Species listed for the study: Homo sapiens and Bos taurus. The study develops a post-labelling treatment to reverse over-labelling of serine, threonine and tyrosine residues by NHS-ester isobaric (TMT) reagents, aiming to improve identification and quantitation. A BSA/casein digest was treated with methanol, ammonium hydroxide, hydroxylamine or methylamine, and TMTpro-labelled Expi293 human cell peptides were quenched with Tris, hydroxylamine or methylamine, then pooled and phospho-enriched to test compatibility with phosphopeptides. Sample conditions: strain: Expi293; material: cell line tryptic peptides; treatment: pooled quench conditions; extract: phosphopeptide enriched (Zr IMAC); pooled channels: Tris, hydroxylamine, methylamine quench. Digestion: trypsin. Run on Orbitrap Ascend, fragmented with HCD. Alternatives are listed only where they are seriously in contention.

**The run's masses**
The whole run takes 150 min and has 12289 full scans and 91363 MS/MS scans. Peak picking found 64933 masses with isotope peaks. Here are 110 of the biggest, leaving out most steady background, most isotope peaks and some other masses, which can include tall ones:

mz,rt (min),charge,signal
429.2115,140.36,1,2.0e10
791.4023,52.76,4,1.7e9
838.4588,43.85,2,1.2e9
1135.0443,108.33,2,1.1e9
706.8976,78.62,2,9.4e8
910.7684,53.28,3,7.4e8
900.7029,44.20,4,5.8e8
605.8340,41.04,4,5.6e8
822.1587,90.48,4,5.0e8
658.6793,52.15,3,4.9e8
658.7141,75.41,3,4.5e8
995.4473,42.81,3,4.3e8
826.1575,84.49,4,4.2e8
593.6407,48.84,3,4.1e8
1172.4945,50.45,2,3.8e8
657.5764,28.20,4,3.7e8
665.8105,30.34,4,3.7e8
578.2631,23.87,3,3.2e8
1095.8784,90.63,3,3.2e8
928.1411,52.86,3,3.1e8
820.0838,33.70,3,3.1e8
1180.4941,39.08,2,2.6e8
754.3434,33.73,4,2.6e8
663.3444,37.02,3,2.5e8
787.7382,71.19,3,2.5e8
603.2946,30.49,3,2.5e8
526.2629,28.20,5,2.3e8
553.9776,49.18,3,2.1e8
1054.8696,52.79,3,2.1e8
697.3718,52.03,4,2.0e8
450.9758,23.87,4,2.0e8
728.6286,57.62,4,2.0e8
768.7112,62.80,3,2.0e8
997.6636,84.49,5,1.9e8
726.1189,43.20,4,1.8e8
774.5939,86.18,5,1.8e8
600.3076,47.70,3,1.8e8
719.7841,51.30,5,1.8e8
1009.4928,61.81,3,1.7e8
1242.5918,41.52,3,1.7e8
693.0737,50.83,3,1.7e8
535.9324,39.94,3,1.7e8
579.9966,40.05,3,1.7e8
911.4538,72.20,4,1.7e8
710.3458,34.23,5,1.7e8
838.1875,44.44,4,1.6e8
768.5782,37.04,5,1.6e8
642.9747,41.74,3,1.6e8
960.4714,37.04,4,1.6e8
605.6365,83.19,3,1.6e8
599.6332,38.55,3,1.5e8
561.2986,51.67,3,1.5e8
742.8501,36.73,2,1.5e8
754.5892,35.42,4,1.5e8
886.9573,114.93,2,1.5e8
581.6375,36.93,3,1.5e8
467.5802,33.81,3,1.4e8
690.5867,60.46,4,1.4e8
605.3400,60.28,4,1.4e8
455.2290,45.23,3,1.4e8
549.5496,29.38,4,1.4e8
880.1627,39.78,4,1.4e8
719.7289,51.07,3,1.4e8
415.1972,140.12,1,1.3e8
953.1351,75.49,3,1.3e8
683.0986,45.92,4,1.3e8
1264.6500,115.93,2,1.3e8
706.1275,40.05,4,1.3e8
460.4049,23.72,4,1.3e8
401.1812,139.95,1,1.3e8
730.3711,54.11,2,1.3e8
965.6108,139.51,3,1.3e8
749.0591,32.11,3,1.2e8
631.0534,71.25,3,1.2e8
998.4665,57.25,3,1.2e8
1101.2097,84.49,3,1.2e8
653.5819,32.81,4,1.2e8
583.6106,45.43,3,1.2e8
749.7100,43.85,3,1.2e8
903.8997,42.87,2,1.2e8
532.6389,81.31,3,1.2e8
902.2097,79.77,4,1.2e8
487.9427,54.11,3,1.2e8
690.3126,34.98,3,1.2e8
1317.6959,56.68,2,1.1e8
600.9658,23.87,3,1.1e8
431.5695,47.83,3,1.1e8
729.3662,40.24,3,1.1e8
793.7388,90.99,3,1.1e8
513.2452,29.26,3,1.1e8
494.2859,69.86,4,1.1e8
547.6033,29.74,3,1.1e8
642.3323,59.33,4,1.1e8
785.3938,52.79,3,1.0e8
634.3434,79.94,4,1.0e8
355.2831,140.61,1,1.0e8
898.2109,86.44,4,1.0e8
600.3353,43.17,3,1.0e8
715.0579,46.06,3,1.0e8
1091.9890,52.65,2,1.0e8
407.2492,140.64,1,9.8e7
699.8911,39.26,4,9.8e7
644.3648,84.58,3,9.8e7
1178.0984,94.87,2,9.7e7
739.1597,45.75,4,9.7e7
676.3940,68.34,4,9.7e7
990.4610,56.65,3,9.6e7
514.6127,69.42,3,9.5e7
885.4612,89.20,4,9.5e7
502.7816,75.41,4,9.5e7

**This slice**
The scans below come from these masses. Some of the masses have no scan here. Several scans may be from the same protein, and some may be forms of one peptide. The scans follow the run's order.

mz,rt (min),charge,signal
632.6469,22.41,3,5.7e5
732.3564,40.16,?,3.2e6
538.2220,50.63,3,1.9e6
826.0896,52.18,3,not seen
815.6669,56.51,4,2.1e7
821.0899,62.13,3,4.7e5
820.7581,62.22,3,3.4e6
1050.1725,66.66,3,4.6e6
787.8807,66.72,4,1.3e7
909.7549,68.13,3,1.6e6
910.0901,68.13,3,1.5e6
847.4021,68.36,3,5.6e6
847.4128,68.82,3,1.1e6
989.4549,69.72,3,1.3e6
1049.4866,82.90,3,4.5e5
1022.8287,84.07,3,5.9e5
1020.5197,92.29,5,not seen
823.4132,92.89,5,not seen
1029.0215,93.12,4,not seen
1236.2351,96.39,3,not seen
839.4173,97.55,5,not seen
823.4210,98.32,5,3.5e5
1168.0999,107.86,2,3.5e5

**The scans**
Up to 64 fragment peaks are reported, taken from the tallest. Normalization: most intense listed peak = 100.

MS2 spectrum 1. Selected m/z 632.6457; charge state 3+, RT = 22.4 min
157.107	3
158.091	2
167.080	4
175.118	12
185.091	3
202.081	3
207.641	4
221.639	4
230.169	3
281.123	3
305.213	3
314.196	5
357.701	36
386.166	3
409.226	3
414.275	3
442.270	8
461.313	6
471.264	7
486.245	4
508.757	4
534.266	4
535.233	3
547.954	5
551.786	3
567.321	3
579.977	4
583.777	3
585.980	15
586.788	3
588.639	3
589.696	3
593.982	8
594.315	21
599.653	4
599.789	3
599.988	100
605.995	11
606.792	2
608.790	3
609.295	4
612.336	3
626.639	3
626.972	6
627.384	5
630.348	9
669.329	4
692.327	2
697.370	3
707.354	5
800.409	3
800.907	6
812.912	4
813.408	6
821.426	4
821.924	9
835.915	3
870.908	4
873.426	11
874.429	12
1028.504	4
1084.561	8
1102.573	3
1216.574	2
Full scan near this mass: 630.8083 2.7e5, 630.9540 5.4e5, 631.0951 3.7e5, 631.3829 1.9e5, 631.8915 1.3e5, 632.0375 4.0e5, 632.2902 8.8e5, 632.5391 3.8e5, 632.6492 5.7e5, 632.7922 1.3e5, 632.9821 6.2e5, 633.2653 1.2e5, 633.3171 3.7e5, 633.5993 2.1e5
Peak annotations: 157.107 -> y1-H2O; 158.091 -> y1-NH3; 175.118 -> y1; 305.213 -> whole tag; 314.196 -> b3-H3PO4(2+); 357.701 -> y7(2+); 461.313 -> b1; 471.264 -> y5; 534.266 -> b7(2+); 599.988 -> precursor-H3PO4(3+); 626.639 -> precursor-H2O(3+); 626.972 -> precursor-NH3(3+); 627.384 -> b3-H3PO4; 669.329 -> y14-H3PO4(2+); 697.370 -> a3; 707.354 -> b3-H2O; 1084.561 -> b8-H3PO4
Likeliest peptide: [TMTpro]-RPS[Phospho]PTSGDSRPAAGR - high
Source protein: RNA exonuclease 1 homolog (REXO1, Q8N1G1)

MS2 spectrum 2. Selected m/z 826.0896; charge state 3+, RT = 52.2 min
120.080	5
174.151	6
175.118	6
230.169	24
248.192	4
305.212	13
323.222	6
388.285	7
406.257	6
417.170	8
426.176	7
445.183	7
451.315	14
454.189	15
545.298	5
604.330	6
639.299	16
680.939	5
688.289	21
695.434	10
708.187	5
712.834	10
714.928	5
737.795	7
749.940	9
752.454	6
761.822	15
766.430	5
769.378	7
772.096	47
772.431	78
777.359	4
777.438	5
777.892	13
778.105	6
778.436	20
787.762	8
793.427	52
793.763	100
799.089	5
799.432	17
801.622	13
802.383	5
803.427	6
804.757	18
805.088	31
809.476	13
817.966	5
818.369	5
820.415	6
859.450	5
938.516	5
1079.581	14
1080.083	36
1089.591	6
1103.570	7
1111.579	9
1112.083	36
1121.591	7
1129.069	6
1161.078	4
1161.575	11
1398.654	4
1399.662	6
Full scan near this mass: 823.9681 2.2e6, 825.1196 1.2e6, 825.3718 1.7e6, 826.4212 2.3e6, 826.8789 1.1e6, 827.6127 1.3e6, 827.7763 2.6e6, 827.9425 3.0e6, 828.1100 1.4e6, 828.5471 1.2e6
Peak annotations: 120.080 -> immonium F; 305.212 -> whole tag; 406.257 -> b1; 451.315 -> y1; 695.434 -> y3; 749.940 -> y9(2+); 752.454 -> y4; 793.427 -> precursor-H3PO4(3+); 793.763 -> precursor-H3PO4(3+) iso1; 804.757 -> precursor-CH4SO(3+); 805.088 -> precursor-CH4SO(3+) iso1; 809.476 -> y5; 820.415 -> precursor-NH3(3+); 938.516 -> y6
Likeliest peptide: [TMTpro]-TGM[Oxidation]GS[Phospho]GSAGK[TMTpro]EGGPFK[TMTpro] - low; or [TMTpro]-TGM[Oxidation]GSGS[Phospho]AGK[TMTpro]EGGPFK[TMTpro] - very low
The doubt is over which residue is modified.
Source protein: C2 domain-containing protein 5 (C2CD5, Q86YS7)

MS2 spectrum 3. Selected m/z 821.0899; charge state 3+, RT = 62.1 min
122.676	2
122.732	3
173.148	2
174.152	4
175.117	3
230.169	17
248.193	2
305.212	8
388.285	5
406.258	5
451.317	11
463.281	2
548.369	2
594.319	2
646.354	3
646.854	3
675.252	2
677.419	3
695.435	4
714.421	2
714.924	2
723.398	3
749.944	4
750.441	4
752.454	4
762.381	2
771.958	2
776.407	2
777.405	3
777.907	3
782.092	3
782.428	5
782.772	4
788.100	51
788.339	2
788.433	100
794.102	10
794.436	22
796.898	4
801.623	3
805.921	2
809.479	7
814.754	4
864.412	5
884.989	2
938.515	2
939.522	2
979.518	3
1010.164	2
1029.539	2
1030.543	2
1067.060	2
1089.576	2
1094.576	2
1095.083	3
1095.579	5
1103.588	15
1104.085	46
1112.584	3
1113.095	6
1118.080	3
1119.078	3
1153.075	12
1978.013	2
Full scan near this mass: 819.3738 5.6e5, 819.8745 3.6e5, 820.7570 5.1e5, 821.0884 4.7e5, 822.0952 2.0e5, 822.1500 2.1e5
Peak annotations: 305.212 -> whole tag; 406.258 -> b1; 451.317 -> y1; 463.281 -> b2; 594.319 -> b3; 695.435 -> y3; 714.421 -> y8(2+); 714.924 -> y8(2+) iso1; 749.944 -> y9(2+); 750.441 -> y9(2+) iso1; 752.454 -> y4; 777.405 -> b11-H3PO4(2+); 777.907 -> b11-H3PO4(2+) iso1; 788.100 -> precursor-H3PO4(3+); 788.433 -> precursor-H3PO4(3+) iso1; 805.921 -> b12-H3PO4(2+); 809.479 -> y5; 814.754 -> precursor-H2O(3+); 864.412 -> b7-H3PO4; 884.989 -> y13-H3PO4(2+); 938.515 -> y6; 939.522 -> y6 iso1
Likeliest peptide: [TMTpro]-TGMGS[Phospho]GSAGK[TMTpro]EGGPFK[TMTpro] via the M+1 peak - low; or [TMTpro]-TGMGSGS[Phospho]AGK[TMTpro]EGGPFK[TMTpro] via the M+1 peak - very low
The doubt is over which residue is modified.
Source protein: C2 domain-containing protein 5 (C2CD5, Q86YS7)

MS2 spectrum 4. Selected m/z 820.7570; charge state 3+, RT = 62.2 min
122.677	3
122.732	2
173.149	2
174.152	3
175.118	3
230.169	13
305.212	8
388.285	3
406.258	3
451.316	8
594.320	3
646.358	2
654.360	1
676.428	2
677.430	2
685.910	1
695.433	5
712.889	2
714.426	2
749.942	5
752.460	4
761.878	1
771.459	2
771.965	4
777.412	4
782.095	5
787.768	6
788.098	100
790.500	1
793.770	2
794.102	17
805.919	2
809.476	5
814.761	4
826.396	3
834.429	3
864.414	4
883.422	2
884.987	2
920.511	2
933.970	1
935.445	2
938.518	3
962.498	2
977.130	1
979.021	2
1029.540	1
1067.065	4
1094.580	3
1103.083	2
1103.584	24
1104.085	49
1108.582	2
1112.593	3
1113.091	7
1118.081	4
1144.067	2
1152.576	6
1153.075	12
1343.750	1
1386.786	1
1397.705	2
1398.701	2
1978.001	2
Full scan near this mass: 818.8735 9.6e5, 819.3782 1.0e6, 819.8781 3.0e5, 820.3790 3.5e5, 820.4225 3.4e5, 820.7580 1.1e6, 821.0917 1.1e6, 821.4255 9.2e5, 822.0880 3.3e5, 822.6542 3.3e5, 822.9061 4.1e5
Peak annotations: 305.212 -> whole tag; 406.258 -> b1; 451.316 -> y1; 594.320 -> b3; 685.910 -> y7(2+); 695.433 -> y3; 712.889 -> b10-H3PO4(2+); 714.426 -> y8(2+); 749.942 -> y9(2+); 752.460 -> y4; 761.878 -> b10(2+); 777.412 -> b11-H3PO4(2+); 788.098 -> precursor-H3PO4(3+); 805.919 -> b12-H3PO4(2+); 809.476 -> y5; 814.761 -> precursor-H2O(3+); 826.396 -> b11(2+); 834.429 -> b13-H3PO4(2+); 864.414 -> b7-H3PO4; 883.422 -> b13(2+); 884.987 -> y13-H3PO4(2+); 920.511 -> y6-H2O; 933.970 -> y13(2+); 935.445 -> b8-H3PO4; 938.518 -> y6; 979.021 -> y15-H3PO4(2+)
Likeliest peptide: [TMTpro]-TGMGS[Phospho]GSAGK[TMTpro]EGGPFK[TMTpro] - low; or [TMTpro]-TGMGSGS[Phospho]AGK[TMTpro]EGGPFK[TMTpro] - low
The doubt is over which residue is modified.
Source protein: C2 domain-containing protein 5 (C2CD5, Q86YS7)

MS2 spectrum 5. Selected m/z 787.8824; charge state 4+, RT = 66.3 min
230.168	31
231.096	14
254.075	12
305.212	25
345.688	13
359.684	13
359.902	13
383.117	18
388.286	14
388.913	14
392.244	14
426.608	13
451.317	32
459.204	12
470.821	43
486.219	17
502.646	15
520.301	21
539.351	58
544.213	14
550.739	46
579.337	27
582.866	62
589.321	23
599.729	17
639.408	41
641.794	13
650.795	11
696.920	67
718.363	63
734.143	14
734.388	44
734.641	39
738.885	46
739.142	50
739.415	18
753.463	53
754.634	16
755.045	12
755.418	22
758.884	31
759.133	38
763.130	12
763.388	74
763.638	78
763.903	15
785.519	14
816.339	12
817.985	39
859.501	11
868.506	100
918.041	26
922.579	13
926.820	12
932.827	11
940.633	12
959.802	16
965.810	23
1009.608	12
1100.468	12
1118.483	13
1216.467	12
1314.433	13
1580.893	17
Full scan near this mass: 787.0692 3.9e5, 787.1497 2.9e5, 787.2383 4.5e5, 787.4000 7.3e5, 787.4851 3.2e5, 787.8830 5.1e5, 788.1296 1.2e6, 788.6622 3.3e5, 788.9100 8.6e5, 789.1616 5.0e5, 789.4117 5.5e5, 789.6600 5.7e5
Peak annotations: 231.096 -> int TE; 305.212 -> whole tag; 359.902 -> y4(3+); 388.913 -> y5(3+); 392.244 -> b1; 426.608 -> y6(3+); 451.317 -> y1; 459.204 -> int EVTE; 470.821 -> y3(2+); 502.646 -> y8(3+); 520.301 -> b2; 539.351 -> y4(2+); 579.337 -> y10(3+); 582.866 -> y5(2+); 589.321 -> b3-H3PO4; 639.408 -> y6(2+); 696.920 -> y7(2+); 718.363 -> b4-H3PO4; 753.463 -> y8(2+); 763.388 -> precursor-H3PO4(4+); 763.638 -> precursor-H3PO4(4+) iso1; 816.339 -> b4; 817.985 -> y9(2+); 859.501 -> y10-H2O(2+); 868.506 -> y10(2+); 918.041 -> y11(2+); 940.633 -> y3; 1216.467 -> b8-H3PO4; 1314.433 -> b8
Likeliest peptide: [TMTpro]-SQS[Phospho]ESS[Phospho]DEVTELDLSHGK[TMTpro]K[TMTpro] - low; or [TMTpro]-SQS[Phospho]ES[Phospho]SDEVTELDLSHGK[TMTpro]K[TMTpro] - low
The doubt is over which residue is modified.
Source protein: C2 domain-containing protein 5 (C2CD5, Q86YS7)

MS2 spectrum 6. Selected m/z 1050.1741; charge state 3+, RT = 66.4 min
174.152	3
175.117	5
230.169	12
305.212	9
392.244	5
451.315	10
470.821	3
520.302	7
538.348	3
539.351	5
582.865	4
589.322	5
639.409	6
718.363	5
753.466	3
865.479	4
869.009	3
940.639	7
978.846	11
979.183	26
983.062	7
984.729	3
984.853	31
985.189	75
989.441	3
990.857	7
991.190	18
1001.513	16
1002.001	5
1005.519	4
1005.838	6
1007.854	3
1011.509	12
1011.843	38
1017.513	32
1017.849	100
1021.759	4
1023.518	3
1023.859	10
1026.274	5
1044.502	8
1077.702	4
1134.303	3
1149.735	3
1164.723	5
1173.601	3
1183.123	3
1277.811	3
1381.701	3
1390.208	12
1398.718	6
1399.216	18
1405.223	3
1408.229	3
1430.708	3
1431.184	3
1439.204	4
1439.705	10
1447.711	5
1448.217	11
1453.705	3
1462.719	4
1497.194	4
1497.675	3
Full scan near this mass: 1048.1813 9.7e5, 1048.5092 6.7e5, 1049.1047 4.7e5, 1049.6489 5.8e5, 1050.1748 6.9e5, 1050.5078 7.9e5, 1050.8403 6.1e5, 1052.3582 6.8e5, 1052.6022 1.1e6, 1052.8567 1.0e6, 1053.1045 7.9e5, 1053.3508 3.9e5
Peak annotations: 305.212 -> whole tag; 392.244 -> b1; 451.315 -> y1; 470.821 -> y3(2+); 520.302 -> b2; 539.351 -> y4(2+); 582.865 -> y5(2+); 589.322 -> b3-H3PO4; 639.409 -> y6(2+); 718.363 -> b4-H3PO4; 753.466 -> y8(2+); 940.639 -> y3; 1017.513 -> precursor-H3PO4(3+); 1017.849 -> precursor-H3PO4(3+) iso1; 1044.502 -> precursor-NH3(3+); 1077.702 -> y4; 1164.723 -> y5; 1277.811 -> y6
Likeliest peptide: [TMTpro]-SQS[Phospho]ESS[Phospho]DEVTELDLSHGK[TMTpro]K[TMTpro] - low; or [TMTpro]-SQS[Phospho]ES[Phospho]SDEVTELDLSHGK[TMTpro]K[TMTpro] - very low; or [TMTpro]-SQS[Phospho]ESSDEVT[Phospho]ELDLSHGK[TMTpro]K[TMTpro] - very low; or [TMTpro]-SQSES[Phospho]S[Phospho]DEVTELDLSHGK[TMTpro]K[TMTpro] - very low
The doubt is over which residue is modified.
Source protein: C2 domain-containing protein 5 (C2CD5, Q86YS7)

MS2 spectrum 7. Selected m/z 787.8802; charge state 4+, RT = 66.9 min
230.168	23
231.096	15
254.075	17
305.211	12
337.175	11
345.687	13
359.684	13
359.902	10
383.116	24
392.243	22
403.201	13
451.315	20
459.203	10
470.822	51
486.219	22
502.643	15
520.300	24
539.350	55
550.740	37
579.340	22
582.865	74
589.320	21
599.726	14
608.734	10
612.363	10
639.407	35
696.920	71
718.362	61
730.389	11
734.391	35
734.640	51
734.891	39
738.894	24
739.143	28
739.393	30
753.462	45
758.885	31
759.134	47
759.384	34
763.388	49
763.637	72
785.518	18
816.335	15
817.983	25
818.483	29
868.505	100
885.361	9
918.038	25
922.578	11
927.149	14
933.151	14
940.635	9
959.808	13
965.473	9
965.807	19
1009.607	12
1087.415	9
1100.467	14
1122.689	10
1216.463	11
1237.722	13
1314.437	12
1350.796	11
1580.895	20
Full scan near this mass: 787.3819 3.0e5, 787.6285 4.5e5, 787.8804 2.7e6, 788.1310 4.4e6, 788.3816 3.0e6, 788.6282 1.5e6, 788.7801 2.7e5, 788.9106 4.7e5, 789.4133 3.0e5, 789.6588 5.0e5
Peak annotations: 231.096 -> int TE; 305.211 -> whole tag; 359.902 -> y4(3+); 392.243 -> b1; 451.315 -> y1; 459.203 -> int EVTE; 470.822 -> y3(2+); 502.643 -> y8(3+); 520.300 -> b2; 539.350 -> y4(2+); 579.340 -> y10(3+); 582.865 -> y5(2+); 589.320 -> b3-H3PO4; 612.363 -> y11(3+); 639.407 -> y6(2+); 696.920 -> y7(2+); 718.362 -> b4-H3PO4; 753.462 -> y8(2+); 763.388 -> precursor-H3PO4(4+); 763.637 -> precursor-H3PO4(4+) iso1; 816.335 -> b4; 817.983 -> y9(2+); 818.483 -> y9(2+) iso1; 868.505 -> y10(2+); 885.361 -> b5-H2O; 918.038 -> y11(2+); 940.635 -> y3; 1087.415 -> b7-H3PO4; 1216.463 -> b8-H3PO4; 1314.437 -> b8
Likeliest peptide: [TMTpro]-SQS[Phospho]ESS[Phospho]DEVTELDLSHGK[TMTpro]K[TMTpro] - moderate; or [TMTpro]-SQS[Phospho]ES[Phospho]SDEVTELDLSHGK[TMTpro]K[TMTpro] - very low
The doubt is over which residue is modified.
Source protein: C2 domain-containing protein 5 (C2CD5, Q86YS7)

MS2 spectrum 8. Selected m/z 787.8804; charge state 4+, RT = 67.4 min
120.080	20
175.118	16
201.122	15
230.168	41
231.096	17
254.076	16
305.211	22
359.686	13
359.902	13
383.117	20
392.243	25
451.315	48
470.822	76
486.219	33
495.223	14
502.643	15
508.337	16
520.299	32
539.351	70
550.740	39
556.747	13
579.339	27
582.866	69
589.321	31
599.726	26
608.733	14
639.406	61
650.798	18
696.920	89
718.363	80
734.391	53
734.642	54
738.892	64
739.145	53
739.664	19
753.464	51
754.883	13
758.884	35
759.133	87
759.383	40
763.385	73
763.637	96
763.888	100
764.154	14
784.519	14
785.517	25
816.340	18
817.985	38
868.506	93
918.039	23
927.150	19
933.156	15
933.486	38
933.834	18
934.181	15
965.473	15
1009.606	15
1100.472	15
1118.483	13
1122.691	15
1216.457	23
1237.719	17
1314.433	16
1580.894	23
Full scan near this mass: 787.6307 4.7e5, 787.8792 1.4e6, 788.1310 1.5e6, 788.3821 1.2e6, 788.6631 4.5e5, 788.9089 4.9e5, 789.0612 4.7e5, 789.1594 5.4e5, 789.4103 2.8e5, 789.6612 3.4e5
Peak annotations: 201.122 -> int VT; 231.096 -> int TE; 305.211 -> whole tag; 359.902 -> y4(3+); 392.243 -> b1; 451.315 -> y1; 470.822 -> y3(2+); 502.643 -> y8(3+); 520.299 -> b2; 539.351 -> y4(2+); 579.339 -> y10(3+); 582.866 -> y5(2+); 589.321 -> b3-H3PO4; 639.406 -> y6(2+); 696.920 -> y7(2+); 718.363 -> b4-H3PO4; 753.464 -> y8(2+); 763.385 -> precursor-H3PO4(4+); 763.637 -> precursor-H3PO4(4+) iso1; 763.888 -> precursor-H3PO4(4+) iso2; 816.340 -> b4; 817.985 -> y9(2+); 868.506 -> y10(2+); 918.039 -> y11(2+); 1216.457 -> b8-H3PO4; 1314.433 -> b8
Likeliest peptide: [TMTpro]-SQS[Phospho]ESS[Phospho]DEVTELDLSHGK[TMTpro]K[TMTpro] - low; or [TMTpro]-SQS[Phospho]ES[Phospho]SDEVTELDLSHGK[TMTpro]K[TMTpro] - low
The doubt is over which residue is modified.
Source protein: C2 domain-containing protein 5 (C2CD5, Q86YS7)

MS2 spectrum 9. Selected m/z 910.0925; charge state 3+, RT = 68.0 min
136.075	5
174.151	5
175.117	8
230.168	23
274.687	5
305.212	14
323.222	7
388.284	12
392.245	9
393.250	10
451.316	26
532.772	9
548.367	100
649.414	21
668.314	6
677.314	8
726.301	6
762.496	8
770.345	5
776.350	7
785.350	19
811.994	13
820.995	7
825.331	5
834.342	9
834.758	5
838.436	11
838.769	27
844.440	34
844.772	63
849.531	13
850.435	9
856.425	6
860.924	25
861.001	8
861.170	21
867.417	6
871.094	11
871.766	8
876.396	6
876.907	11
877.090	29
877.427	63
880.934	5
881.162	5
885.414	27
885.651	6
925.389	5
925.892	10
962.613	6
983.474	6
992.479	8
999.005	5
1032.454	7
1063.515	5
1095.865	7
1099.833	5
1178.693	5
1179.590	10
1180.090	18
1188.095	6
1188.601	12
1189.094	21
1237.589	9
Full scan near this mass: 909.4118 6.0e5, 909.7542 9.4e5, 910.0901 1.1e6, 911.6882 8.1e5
Peak annotations: 136.075 -> immonium Y; 274.687 -> y2(2+); 305.212 -> whole tag; 392.245 -> b1; 451.316 -> y1; 548.367 -> y2; 649.414 -> y3; 726.301 -> b10-H3PO4(2+); 762.496 -> y4; 834.342 -> b12-H3PO4(2+); 849.531 -> y5; 877.090 -> precursor-H3PO4(3+); 877.427 -> precursor-H3PO4(3+) iso1; 962.613 -> y6; 1178.693 -> y8
Likeliest peptide: [TMTpro]-SYSRQSS[Phospho]S[Phospho]SDTDLSLTPK[TMTpro] via the M+1 peak - very low; or [TMTpro]-SYS[Phospho]RQSS[Phospho]SSDTDLSLTPK[TMTpro] via the M+1 peak - very low; or [TMTpro]-SYSRQSS[Phospho]SS[Phospho]DTDLSLTPK[TMTpro] via the M+1 peak - very low; or [TMTpro]-SYSRQSSS[Phospho]S[Phospho]DTDLSLTPK[TMTpro] via the M+1 peak - very low
The doubt is over which residue is modified.
Source protein: C2 domain-containing protein 5 (C2CD5, Q86YS7), if the peptide is right

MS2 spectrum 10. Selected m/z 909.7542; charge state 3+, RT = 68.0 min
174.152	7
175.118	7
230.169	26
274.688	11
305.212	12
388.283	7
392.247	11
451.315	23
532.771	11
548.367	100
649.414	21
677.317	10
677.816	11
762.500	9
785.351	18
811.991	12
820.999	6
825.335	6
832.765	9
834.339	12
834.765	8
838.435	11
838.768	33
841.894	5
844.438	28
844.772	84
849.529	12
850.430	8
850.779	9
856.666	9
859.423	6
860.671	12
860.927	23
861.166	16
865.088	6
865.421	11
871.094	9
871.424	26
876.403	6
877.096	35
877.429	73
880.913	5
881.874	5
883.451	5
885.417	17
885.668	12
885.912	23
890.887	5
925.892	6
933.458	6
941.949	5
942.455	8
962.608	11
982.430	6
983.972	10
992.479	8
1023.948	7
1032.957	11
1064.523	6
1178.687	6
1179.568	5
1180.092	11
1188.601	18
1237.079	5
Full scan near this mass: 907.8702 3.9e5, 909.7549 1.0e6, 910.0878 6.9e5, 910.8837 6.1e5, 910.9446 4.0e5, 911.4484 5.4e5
Peak annotations: 274.688 -> y2(2+); 305.212 -> whole tag; 392.247 -> b1; 451.315 -> y1; 548.367 -> y2; 649.414 -> y3; 762.500 -> y4; 834.339 -> b12-H3PO4(2+); 849.529 -> y5; 877.096 -> precursor-H3PO4(3+); 877.429 -> precursor-H3PO4(3+) iso1; 890.887 -> b13-H3PO4(2+); 962.608 -> y6; 1178.687 -> y8
Likeliest peptide: [TMTpro]-SYSRQSS[Phospho]S[Phospho]SDTDLSLTPK[TMTpro] - very low; or [TMTpro]-SYSRQSS[Phospho]SS[Phospho]DTDLSLTPK[TMTpro] - very low; or [TMTpro]-SYSRQSSS[Phospho]S[Phospho]DTDLSLTPK[TMTpro] - very low; or [TMTpro]-SYS[Phospho]RQSS[Phospho]SSDTDLSLTPK[TMTpro] - very low
The doubt is over which residue is modified.
Source protein: C2 domain-containing protein 5 (C2CD5, Q86YS7), if the peptide is right

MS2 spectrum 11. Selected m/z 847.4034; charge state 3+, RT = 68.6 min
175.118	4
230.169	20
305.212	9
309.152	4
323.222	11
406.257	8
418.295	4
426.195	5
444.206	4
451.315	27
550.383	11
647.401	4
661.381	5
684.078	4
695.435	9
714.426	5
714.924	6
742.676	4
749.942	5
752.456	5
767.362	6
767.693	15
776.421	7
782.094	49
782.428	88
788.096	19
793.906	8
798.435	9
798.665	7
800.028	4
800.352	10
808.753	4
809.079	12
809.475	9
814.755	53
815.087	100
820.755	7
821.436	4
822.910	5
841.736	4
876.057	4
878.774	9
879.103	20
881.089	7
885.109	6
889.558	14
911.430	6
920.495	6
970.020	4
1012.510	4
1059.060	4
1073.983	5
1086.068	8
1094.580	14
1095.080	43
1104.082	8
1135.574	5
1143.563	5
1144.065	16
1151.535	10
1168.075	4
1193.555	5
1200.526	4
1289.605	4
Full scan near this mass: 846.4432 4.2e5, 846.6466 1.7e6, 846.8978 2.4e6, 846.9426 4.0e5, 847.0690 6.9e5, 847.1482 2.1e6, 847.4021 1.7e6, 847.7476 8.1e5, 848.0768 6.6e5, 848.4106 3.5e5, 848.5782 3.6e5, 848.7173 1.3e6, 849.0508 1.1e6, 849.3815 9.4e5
Peak annotations: 305.212 -> whole tag; 406.257 -> b1; 451.315 -> y1; 695.435 -> y3; 714.426 -> y8(2+); 714.924 -> y8(2+) iso1; 749.942 -> y9(2+); 752.456 -> y4; 809.475 -> y5; 814.755 -> precursor-H3PO4(3+); 815.087 -> precursor-H3PO4(3+) iso1; 841.736 -> precursor-NH3(3+); 920.495 -> y6-H2O
Likeliest peptide: [TMTpro]-TGMGS[Phospho]GS[Phospho]AGK[TMTpro]EGGPFK[TMTpro] - high
Source protein: C2 domain-containing protein 5 (C2CD5, Q86YS7)

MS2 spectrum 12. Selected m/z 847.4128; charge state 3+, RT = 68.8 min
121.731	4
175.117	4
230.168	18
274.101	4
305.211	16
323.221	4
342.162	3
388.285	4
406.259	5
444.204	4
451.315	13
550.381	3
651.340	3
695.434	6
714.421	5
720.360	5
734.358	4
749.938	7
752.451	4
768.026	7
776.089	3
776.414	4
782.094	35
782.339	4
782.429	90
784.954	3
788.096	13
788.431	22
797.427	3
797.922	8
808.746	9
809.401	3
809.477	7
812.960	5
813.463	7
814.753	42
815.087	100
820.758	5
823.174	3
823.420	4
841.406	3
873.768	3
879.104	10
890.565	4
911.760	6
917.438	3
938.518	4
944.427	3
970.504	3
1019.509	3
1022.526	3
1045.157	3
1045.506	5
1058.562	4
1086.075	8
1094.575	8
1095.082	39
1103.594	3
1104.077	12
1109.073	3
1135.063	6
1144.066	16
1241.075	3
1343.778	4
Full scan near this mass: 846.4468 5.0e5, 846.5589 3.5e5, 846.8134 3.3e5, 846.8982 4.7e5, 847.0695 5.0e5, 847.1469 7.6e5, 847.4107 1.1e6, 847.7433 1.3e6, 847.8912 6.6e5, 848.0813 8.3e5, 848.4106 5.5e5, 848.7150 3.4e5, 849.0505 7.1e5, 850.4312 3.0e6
Same precursor as scan 11 and at about the same time. The peaks in common include scan 11's b1, y1, y3, y4, y5, y8(2+) and y9(2+).
Peak annotations: 305.211 -> whole tag; 406.259 -> b1; 451.315 -> y1; 651.340 -> b4; 695.434 -> y3; 714.421 -> y8(2+); 720.360 -> b5-H3PO4; 749.938 -> y9(2+); 752.451 -> y4; 809.477 -> y5; 812.960 -> y11-H3PO4(2+); 813.463 -> y11-H3PO4(2+) iso1; 814.753 -> precursor-H3PO4(3+); 815.087 -> precursor-H3PO4(3+) iso1; 841.406 -> precursor-H2O(3+); 938.518 -> y6
Likeliest peptide: [TMTpro]-TGMGS[Phospho]GS[Phospho]AGK[TMTpro]EGGPFK[TMTpro] - very high
Source protein: C2 domain-containing protein 5 (C2CD5, Q86YS7)

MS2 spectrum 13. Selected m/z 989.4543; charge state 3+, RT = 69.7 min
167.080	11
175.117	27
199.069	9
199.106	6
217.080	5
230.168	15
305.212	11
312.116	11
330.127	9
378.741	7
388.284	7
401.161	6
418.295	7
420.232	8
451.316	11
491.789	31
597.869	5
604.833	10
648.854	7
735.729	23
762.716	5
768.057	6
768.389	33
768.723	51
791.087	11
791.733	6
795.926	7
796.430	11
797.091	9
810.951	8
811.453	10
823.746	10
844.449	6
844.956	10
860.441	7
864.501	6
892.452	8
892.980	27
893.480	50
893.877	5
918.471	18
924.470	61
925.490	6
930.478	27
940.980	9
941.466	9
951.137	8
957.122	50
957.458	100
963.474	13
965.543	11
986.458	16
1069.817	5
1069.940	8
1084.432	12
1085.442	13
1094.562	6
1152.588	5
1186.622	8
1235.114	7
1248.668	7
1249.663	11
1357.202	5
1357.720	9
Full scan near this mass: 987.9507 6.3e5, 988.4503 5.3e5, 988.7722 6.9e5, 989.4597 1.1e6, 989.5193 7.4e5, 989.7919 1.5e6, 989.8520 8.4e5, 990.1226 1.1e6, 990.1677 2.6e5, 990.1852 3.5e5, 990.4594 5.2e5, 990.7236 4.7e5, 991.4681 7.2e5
Peak annotations: 175.117 -> y1; 312.116 -> b3-H2O; 330.127 -> b3; 378.741 -> y6(2+); 401.161 -> b4; 491.789 -> y8(2+); 604.833 -> y10(2+); 795.926 -> y14(2+); 796.430 -> y14(2+) iso1; 844.449 -> y15(2+); 844.956 -> y15(2+) iso1; 892.980 -> y16(2+); 893.480 -> y16(2+) iso1; 965.543 -> y8-NH3; 1084.432 -> b10-H3PO4; 1085.442 -> b10-H3PO4 iso1
Likeliest peptide: [Acetyl]-ASEAPS[Phospho]PPRS[Phospho]PPPPTSPEPELAQLRR - high
Source protein: Angiogenic factor with G patch and FHA domains 1 (AGGF1, Q8N302)

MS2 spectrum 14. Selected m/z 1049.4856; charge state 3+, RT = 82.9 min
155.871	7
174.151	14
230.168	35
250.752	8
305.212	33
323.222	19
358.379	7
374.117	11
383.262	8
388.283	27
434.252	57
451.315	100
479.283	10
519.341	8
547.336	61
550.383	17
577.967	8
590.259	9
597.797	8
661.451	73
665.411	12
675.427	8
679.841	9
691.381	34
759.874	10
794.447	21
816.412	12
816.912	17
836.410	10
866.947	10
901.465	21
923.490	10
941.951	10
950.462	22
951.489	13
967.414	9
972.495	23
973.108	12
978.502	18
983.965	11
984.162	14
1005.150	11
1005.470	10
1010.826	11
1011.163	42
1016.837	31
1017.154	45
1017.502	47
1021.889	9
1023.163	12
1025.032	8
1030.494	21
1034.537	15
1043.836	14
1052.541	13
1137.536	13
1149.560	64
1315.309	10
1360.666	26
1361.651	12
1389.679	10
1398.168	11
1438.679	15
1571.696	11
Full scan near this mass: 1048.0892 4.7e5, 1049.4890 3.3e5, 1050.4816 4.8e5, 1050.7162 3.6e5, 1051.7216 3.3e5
Peak annotations: 305.212 -> whole tag; 434.252 -> b1; 451.315 -> y1; 519.341 -> a2; 547.336 -> b2; 661.451 -> y3; 950.462 -> y15-H3PO4(2+); 1016.837 -> precursor-H3PO4(3+); 1017.502 -> b6-NH3; 1034.537 -> b6; 1149.560 -> b7; 1360.666 -> b9
Likeliest peptide: [TMTpro]-EIPFNEDPNPNTHS[Phospho]SGPST[Phospho]PLK[TMTpro] - very low; or [TMTpro]-EIPFNEDPNPNTHSS[Phospho]GPST[Phospho]PLK[TMTpro] - very low; or [TMTpro]-EIPFNEDPNPNTHSSGPS[Phospho]T[Phospho]PLK[TMTpro] - very low; or [TMTpro]-EIPFNEDPNPNTHS[Phospho]S[Phospho]GPSTPLK[TMTpro] - very low
The doubt is over which residue is modified.
Source protein: C2 domain-containing protein 5 (C2CD5, Q86YS7), if the peptide is right

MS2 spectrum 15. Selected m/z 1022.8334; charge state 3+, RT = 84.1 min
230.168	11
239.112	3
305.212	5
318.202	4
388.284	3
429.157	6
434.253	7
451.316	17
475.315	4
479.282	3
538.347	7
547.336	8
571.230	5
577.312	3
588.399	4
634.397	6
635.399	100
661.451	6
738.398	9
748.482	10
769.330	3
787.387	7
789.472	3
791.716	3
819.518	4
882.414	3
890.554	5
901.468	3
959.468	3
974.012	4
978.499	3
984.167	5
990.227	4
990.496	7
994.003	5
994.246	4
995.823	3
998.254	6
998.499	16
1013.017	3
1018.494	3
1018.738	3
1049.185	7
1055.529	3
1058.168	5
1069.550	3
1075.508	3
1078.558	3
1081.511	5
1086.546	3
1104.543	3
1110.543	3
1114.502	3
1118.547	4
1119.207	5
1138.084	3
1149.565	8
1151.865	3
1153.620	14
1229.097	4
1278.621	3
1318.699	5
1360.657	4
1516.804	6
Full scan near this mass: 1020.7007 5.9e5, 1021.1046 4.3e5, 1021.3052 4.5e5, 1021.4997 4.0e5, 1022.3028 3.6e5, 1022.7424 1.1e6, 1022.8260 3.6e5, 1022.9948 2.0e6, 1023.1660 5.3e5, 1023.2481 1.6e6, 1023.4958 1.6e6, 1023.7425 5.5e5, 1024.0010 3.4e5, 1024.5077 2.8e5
Peak annotations: 305.212 -> whole tag; 434.253 -> b1; 451.316 -> y1; 547.336 -> b2; 661.451 -> y3; 959.468 -> y15(2+); 1149.565 -> b7; 1360.657 -> b9
Likeliest peptide: [TMTpro]-EIPFNEDPNPNTHSSGPST[Phospho]PLK[TMTpro] - very low; or [TMTpro]-EIPFNEDPNPNTHSS[Phospho]GPSTPLK[TMTpro] - very low; or [TMTpro]-EIPFNEDPNPNTHS[Phospho]SGPSTPLK[TMTpro] - very low; or [TMTpro]-EIPFNEDPNPNTHSSGPS[Phospho]TPLK[TMTpro] - very low
The doubt is over which residue is modified.
Source protein: C2 domain-containing protein 5 (C2CD5, Q86YS7)

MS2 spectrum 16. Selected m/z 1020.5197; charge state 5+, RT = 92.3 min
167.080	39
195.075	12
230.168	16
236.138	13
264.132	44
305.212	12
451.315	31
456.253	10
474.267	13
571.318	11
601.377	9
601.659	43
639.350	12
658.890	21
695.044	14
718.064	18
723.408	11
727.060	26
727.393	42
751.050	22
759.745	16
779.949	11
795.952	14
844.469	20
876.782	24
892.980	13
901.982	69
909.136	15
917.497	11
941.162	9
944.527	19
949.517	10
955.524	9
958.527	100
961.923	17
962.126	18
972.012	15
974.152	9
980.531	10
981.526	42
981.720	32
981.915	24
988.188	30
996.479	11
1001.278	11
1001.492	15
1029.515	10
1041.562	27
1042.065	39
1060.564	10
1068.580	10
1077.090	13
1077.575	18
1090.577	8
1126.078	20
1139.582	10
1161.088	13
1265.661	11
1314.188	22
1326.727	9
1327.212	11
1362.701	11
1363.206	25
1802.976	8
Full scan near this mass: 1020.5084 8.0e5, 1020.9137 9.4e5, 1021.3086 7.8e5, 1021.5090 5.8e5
Peak annotations: 305.212 -> whole tag; 451.315 -> y1; 601.377 -> b5(2+); 601.659 -> b10(3+); 639.350 -> b11(3+); 658.890 -> b6(2+); 723.408 -> b7(2+); 751.050 -> y14(3+); 779.949 -> b8(2+); 795.952 -> y8(2+); 844.469 -> b9(2+); 876.782 -> y17(3+); 892.980 -> b10-H2O(2+); 901.982 -> b10(2+); 949.517 -> b11-H2O(2+); 958.527 -> b11(2+); 1041.562 -> b13-H3PO4(2+); 1042.065 -> b13-H3PO4(2+) iso1; 1077.090 -> y14-H3PO4(2+); 1126.078 -> y14(2+); 1265.661 -> y17-H3PO4(2+); 1314.188 -> y18-H3PO4(2+); 1362.701 -> y19-H3PO4(2+); 1363.206 -> y19-H3PO4(2+) iso1; 1802.976 -> b10
Likeliest peptide: [TMTpro]-VK[TMTpro]EVHDELEDLPS[Phospho]PPPPLS[Phospho]PPPTTS[Phospho]PHK[TMTpro]QTEDK[TMTpro] - moderate; or [TMTpro]-VK[TMTpro]EVHDELEDLPS[Phospho]PPPPLS[Phospho]PPPT[Phospho]TSPHK[TMTpro]QTEDK[TMTpro] - very low; or [TMTpro]-VK[TMTpro]EVHDELEDLPS[Phospho]PPPPLS[Phospho]PPPTT[Phospho]SPHK[TMTpro]QTEDK[TMTpro] - very low
The doubt is over which residue is modified.
Source protein: Gephyrin (GPHN, Q9NQX3)

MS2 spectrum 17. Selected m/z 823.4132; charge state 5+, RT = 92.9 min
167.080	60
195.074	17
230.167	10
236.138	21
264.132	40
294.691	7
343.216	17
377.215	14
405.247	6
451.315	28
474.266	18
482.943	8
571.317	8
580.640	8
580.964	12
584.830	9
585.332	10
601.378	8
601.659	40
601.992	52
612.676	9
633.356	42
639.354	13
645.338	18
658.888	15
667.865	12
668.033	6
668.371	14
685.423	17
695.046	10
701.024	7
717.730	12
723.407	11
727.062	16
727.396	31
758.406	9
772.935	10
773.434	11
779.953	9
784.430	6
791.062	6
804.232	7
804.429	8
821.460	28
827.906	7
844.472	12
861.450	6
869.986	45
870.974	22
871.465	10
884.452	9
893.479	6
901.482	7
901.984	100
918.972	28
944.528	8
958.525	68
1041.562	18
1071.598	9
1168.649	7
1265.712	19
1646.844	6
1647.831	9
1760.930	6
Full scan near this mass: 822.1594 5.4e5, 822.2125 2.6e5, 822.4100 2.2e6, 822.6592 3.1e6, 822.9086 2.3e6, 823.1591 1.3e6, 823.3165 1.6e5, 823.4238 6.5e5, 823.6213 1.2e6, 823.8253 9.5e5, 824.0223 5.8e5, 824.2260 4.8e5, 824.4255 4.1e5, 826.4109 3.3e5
Peak annotations: 294.691 -> y2(2+); 343.216 -> y3(2+); 405.247 -> int PPPL; 451.315 -> y1; 580.640 -> y13(3+); 584.830 -> y8(2+); 585.332 -> y8(2+) iso1; 601.378 -> b5(2+); 601.659 -> b10(3+); 601.992 -> b10(3+) iso1; 633.356 -> y9(2+); 639.354 -> b11(3+); 645.338 -> y15(3+); 658.888 -> b6(2+); 667.865 -> y10-H3PO4(2+); 668.371 -> y10-H3PO4(2+) iso1; 685.423 -> y3; 723.407 -> b7(2+); 772.935 -> y12-H3PO4(2+); 773.434 -> y12-H3PO4(2+) iso1; 779.953 -> b8(2+); 821.460 -> y13-H3PO4(2+); 844.472 -> b9(2+); 861.450 -> y13-H2O(2+); 869.986 -> y14-H3PO4(2+); 893.479 -> b10-NH3(2+); 901.984 -> b10(2+); 918.972 -> y14(2+); 958.525 -> b11(2+); 1041.562 -> b13-H3PO4(2+); 1071.598 -> y7; 1168.649 -> y8; 1265.712 -> y9
Likeliest peptide: [TMTpro]-VK[TMTpro]EVHDELEDLPS[Phospho]PPPPLS[Phospho]PPPTTSPHK[TMTpro] - high
Source protein: Gephyrin (GPHN, Q9NQX3)

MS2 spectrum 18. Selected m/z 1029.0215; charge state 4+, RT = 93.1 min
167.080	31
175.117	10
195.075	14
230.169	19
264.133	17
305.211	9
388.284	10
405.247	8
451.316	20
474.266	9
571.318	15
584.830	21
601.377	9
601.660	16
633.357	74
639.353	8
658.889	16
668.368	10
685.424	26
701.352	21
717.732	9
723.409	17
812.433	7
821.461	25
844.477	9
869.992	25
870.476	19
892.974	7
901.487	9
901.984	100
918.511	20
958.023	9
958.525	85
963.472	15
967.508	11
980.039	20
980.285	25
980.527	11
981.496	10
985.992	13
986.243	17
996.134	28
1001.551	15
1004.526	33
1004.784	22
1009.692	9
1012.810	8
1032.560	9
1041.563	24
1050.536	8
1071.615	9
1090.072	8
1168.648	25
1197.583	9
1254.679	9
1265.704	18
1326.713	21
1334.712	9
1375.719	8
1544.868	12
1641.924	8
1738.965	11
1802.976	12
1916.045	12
Same neutral mass as scan 17, in a different charge state and at about the same time. Shared peaks include that scan's b11(2+), b11(3+), y1, y3, y8, y8(2+), y9 and y9(2+).
Peak annotations: 305.211 -> whole tag; 405.247 -> int PPPL; 451.316 -> y1; 584.830 -> y8(2+); 601.377 -> b5(2+); 601.660 -> b10(3+); 633.357 -> y9(2+); 639.353 -> b11(3+); 658.889 -> b6(2+); 685.424 -> y3; 723.409 -> b7(2+); 821.461 -> y13-H3PO4(2+); 844.477 -> b9(2+); 869.992 -> y14-H3PO4(2+); 892.974 -> b10-H2O(2+); 901.984 -> b10(2+); 918.511 -> y15-H3PO4(2+); 958.525 -> b11(2+); 967.508 -> y15(2+); 1004.526 -> precursor-H3PO4(4+); 1004.784 -> precursor-H3PO4(4+) iso1; 1041.563 -> b13-H3PO4(2+); 1050.536 -> y17-H3PO4(2+); 1168.648 -> y8; 1265.704 -> y9; 1375.719 -> b19-H3PO4(2+); 1544.868 -> y12-H3PO4; 1641.924 -> y13-H3PO4; 1738.965 -> y14-H3PO4; 1802.976 -> b10; 1916.045 -> b11
Likeliest peptide: [TMTpro]-VK[TMTpro]EVHDELEDLPS[Phospho]PPPPLS[Phospho]PPPTTSPHK[TMTpro] - very high
Source protein: Gephyrin (GPHN, Q9NQX3)

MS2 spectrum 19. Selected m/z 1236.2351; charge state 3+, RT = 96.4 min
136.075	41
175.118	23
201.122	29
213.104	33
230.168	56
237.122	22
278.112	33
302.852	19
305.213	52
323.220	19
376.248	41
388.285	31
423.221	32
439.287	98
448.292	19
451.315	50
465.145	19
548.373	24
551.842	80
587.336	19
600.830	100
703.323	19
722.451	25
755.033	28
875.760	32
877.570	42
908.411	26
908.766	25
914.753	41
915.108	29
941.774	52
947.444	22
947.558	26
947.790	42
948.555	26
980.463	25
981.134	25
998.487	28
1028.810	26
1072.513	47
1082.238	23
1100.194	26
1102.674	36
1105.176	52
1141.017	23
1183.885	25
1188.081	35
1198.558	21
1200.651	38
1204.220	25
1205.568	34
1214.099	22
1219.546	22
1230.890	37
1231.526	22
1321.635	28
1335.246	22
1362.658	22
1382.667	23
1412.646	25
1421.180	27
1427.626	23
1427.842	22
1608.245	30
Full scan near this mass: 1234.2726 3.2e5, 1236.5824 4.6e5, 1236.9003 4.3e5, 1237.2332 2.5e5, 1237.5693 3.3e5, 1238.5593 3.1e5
Peak annotations: none
Likeliest peptide: unassigned

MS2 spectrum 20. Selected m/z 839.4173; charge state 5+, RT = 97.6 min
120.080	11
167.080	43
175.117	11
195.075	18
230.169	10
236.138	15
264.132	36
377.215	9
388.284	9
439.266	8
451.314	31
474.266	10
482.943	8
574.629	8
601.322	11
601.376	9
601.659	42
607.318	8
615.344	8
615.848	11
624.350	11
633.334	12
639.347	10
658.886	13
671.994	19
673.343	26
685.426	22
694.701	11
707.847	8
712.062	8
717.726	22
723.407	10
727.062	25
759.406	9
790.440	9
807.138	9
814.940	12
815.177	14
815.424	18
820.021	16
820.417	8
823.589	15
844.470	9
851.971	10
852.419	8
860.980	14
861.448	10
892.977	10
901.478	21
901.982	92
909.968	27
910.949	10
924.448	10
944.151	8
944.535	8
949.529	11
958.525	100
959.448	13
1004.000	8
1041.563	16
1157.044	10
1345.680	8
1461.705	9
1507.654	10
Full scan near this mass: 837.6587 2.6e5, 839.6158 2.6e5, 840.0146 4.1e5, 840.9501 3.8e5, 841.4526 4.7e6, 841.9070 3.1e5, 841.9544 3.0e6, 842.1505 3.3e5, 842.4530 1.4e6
Relative to scan 18, this peptide measures about 79.99 Da heavier. Recurring here: scan 18's b7(2+), b9(2+), b10(2+), b10(3+), b11(2+), b11(3+), y1 and y3. Shifted by that mass, divided by the ion's charge: that scan's y9 to 1345.680, y9(2+) to 673.343.
Peak annotations: 451.314 -> y1; 601.376 -> b5(2+); 601.659 -> b10(3+); 624.350 -> y9-H3PO4(2+); 639.347 -> b11(3+); 658.886 -> b6(2+); 671.994 -> y15(3+); 673.343 -> y9(2+); 685.426 -> y3; 707.847 -> y10-H3PO4(2+); 723.407 -> b7(2+); 844.470 -> b9(2+); 852.419 -> y4; 861.448 -> y13-H3PO4(2+); 892.977 -> b10-H2O(2+); 901.982 -> b10(2+); 909.968 -> y14-H3PO4(2+); 949.529 -> b11-H2O(2+); 958.525 -> b11(2+); 1041.563 -> b13-H3PO4(2+); 1345.680 -> y9
Likeliest peptide: [TMTpro]-VK[TMTpro]EVHDELEDLPS[Phospho]PPPPLS[Phospho]PPPTTS[Phospho]PHK[TMTpro] - high
Source protein: Gephyrin (GPHN, Q9NQX3)

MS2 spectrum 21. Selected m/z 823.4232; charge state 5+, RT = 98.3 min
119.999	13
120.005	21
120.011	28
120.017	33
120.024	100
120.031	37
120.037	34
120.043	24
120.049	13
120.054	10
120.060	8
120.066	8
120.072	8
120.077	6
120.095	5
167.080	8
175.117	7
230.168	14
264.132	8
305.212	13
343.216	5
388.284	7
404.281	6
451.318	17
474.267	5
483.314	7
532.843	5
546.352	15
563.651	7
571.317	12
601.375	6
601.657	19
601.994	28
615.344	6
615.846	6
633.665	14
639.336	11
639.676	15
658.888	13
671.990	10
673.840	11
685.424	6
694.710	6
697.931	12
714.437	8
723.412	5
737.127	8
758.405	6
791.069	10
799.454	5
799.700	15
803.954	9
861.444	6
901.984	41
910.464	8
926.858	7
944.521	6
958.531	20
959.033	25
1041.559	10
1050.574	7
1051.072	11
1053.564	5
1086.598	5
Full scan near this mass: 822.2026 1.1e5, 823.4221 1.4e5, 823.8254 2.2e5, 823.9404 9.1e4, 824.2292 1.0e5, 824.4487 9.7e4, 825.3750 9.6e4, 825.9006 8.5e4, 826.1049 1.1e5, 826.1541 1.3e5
Peak annotations: 305.212 -> whole tag; 343.216 -> y3(2+); 404.281 -> b1; 451.318 -> y1; 483.314 -> b3(2+); 532.843 -> b4(2+); 601.375 -> b5(2+); 601.657 -> b10(3+); 601.994 -> b10(3+) iso1; 658.888 -> b6(2+); 671.990 -> y15(3+); 685.424 -> y3; 723.412 -> b7(2+); 861.444 -> y13-H3PO4(2+); 901.984 -> b10(2+); 958.531 -> b11(2+); 959.033 -> b11(2+) iso1; 1041.559 -> b13-H2O(2+); 1050.574 -> b13(2+); 1051.072 -> b13(2+) iso1
Likeliest peptide: [TMTpro]-VK[TMTpro]EVHDELEDLPSPPPPLS[Phospho]PPPTTS[Phospho]PHK[TMTpro] - very low; or [TMTpro]-VK[TMTpro]EVHDELEDLPS[Phospho]PPPPLS[Phospho]PPPTTSPHK[TMTpro] - very low; or [TMTpro]-VK[TMTpro]EVHDELEDLPS[Phospho]PPPPLSPPPTTS[Phospho]PHK[TMTpro] - very low; or [TMTpro]-VK[TMTpro]EVHDELEDLPSPPPPLSPPPT[Phospho]TS[Phospho]PHK[TMTpro] - very low
The doubt is over which residue is modified.
Source protein: Gephyrin (GPHN, Q9NQX3), if the peptide is right

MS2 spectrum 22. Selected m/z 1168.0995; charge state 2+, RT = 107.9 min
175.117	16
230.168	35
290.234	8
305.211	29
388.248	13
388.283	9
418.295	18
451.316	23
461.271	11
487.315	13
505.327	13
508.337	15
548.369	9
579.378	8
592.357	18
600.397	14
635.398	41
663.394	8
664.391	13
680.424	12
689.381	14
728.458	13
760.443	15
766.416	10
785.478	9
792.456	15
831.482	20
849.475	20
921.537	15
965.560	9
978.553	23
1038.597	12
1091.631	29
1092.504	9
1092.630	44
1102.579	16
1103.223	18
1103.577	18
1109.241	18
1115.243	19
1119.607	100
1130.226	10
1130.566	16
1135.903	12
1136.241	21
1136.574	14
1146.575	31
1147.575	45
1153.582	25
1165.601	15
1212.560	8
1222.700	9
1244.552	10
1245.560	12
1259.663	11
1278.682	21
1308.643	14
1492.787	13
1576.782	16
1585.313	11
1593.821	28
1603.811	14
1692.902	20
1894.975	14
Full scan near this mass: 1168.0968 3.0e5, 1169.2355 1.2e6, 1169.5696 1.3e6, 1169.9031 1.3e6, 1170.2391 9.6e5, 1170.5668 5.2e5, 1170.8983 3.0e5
Peak annotations: 305.211 -> whole tag; 418.295 -> b1; 451.316 -> y1; 487.315 -> b2-H2O; 505.327 -> b2; 592.357 -> b3; 635.398 -> y3; 760.443 -> b5; 831.482 -> b6; 978.553 -> b7; 1091.631 -> b8; 1146.575 -> y8-H3PO4; 1244.552 -> y8; 1245.560 -> y8 iso1; 1259.663 -> y9-H3PO4
Likeliest peptide: [TMTpro]-LSSPAAFLPAC[Carbamidomethyl]NS[Phospho]PSK[TMTpro] - very high
Source protein: C2 domain-containing protein 5 (C2CD5, Q86YS7)

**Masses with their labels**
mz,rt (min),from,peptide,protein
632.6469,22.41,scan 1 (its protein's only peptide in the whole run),[TMTpro]-RPS[Phospho]PTSGDSRPAAGR,REXO1 (rests on one peptide)
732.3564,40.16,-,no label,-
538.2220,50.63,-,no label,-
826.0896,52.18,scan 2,[TMTpro]-TGM[Oxidation]GS[Phospho]GSAGK[TMTpro]EGGPFK[TMTpro] (site uncertain),C2CD5
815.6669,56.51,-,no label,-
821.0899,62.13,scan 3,[TMTpro]-TGMGS[Phospho]GSAGK[TMTpro]EGGPFK[TMTpro] via the M+1 peak (site uncertain),C2CD5
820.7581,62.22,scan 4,[TMTpro]-TGMGS[Phospho]GSAGK[TMTpro]EGGPFK[TMTpro] (site uncertain),C2CD5
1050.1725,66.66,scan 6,[TMTpro]-SQS[Phospho]ESS[Phospho]DEVTELDLSHGK[TMTpro]K[TMTpro] (site uncertain),C2CD5
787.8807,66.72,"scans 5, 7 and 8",[TMTpro]-SQS[Phospho]ESS[Phospho]DEVTELDLSHGK[TMTpro]K[TMTpro] (site uncertain),C2CD5
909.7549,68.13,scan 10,[TMTpro]-SYSRQSS[Phospho]S[Phospho]SDTDLSLTPK[TMTpro] (only a guess),"C2CD5, if the peptide is right"
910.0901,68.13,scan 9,[TMTpro]-SYSRQSS[Phospho]S[Phospho]SDTDLSLTPK[TMTpro] via the M+1 peak (only a guess),"C2CD5, if the peptide is right"
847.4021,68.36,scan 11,[TMTpro]-TGMGS[Phospho]GS[Phospho]AGK[TMTpro]EGGPFK[TMTpro],C2CD5
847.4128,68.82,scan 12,[TMTpro]-TGMGS[Phospho]GS[Phospho]AGK[TMTpro]EGGPFK[TMTpro],C2CD5
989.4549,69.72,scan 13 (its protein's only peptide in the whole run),[Acetyl]-ASEAPS[Phospho]PPRS[Phospho]PPPPTSPEPELAQLRR,AGGF1 (rests on one peptide)
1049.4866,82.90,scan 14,[TMTpro]-EIPFNEDPNPNTHS[Phospho]SGPST[Phospho]PLK[TMTpro] (only a guess),"C2CD5, if the peptide is right"
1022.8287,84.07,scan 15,[TMTpro]-EIPFNEDPNPNTHSSGPST[Phospho]PLK[TMTpro] (site uncertain),C2CD5
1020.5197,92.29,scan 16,[TMTpro]-VK[TMTpro]EVHDELEDLPS[Phospho]PPPPLS[Phospho]PPPTTS[Phospho]PHK[TMTpro]QTEDK[TMTpro] (site uncertain),GPHN
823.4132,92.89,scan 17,[TMTpro]-VK[TMTpro]EVHDELEDLPS[Phospho]PPPPLS[Phospho]PPPTTSPHK[TMTpro],GPHN
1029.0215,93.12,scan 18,[TMTpro]-VK[TMTpro]EVHDELEDLPS[Phospho]PPPPLS[Phospho]PPPTTSPHK[TMTpro],GPHN
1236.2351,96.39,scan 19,no label,-
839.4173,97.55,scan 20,[TMTpro]-VK[TMTpro]EVHDELEDLPS[Phospho]PPPPLS[Phospho]PPPTTS[Phospho]PHK[TMTpro],GPHN
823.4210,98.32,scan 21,[TMTpro]-VK[TMTpro]EVHDELEDLPSPPPPLS[Phospho]PPPTTS[Phospho]PHK[TMTpro] (only a guess),"GPHN, if the peptide is right"
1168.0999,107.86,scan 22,[TMTpro]-LSSPAAFLPAC[Carbamidomethyl]NS[Phospho]PSK[TMTpro],C2CD5

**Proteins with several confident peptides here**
- Scans 2, 3, 4, 5, 6, 7, 8, 11, 12, 15 and 22: 4 peptides of C2 domain-containing protein 5 (C2CD5, Q86YS7). These scans cover residues 248-263, 267-288, 317-332 and 657-675 of its 1000 residues. Scans 9, 10 and 14 may belong here too.
- Scans 16, 17, 18 and 20: 2 peptides of Gephyrin (GPHN, Q9NQX3). These scans cover residues 176-208 of its 736 residues. Scan 21 may belong here too.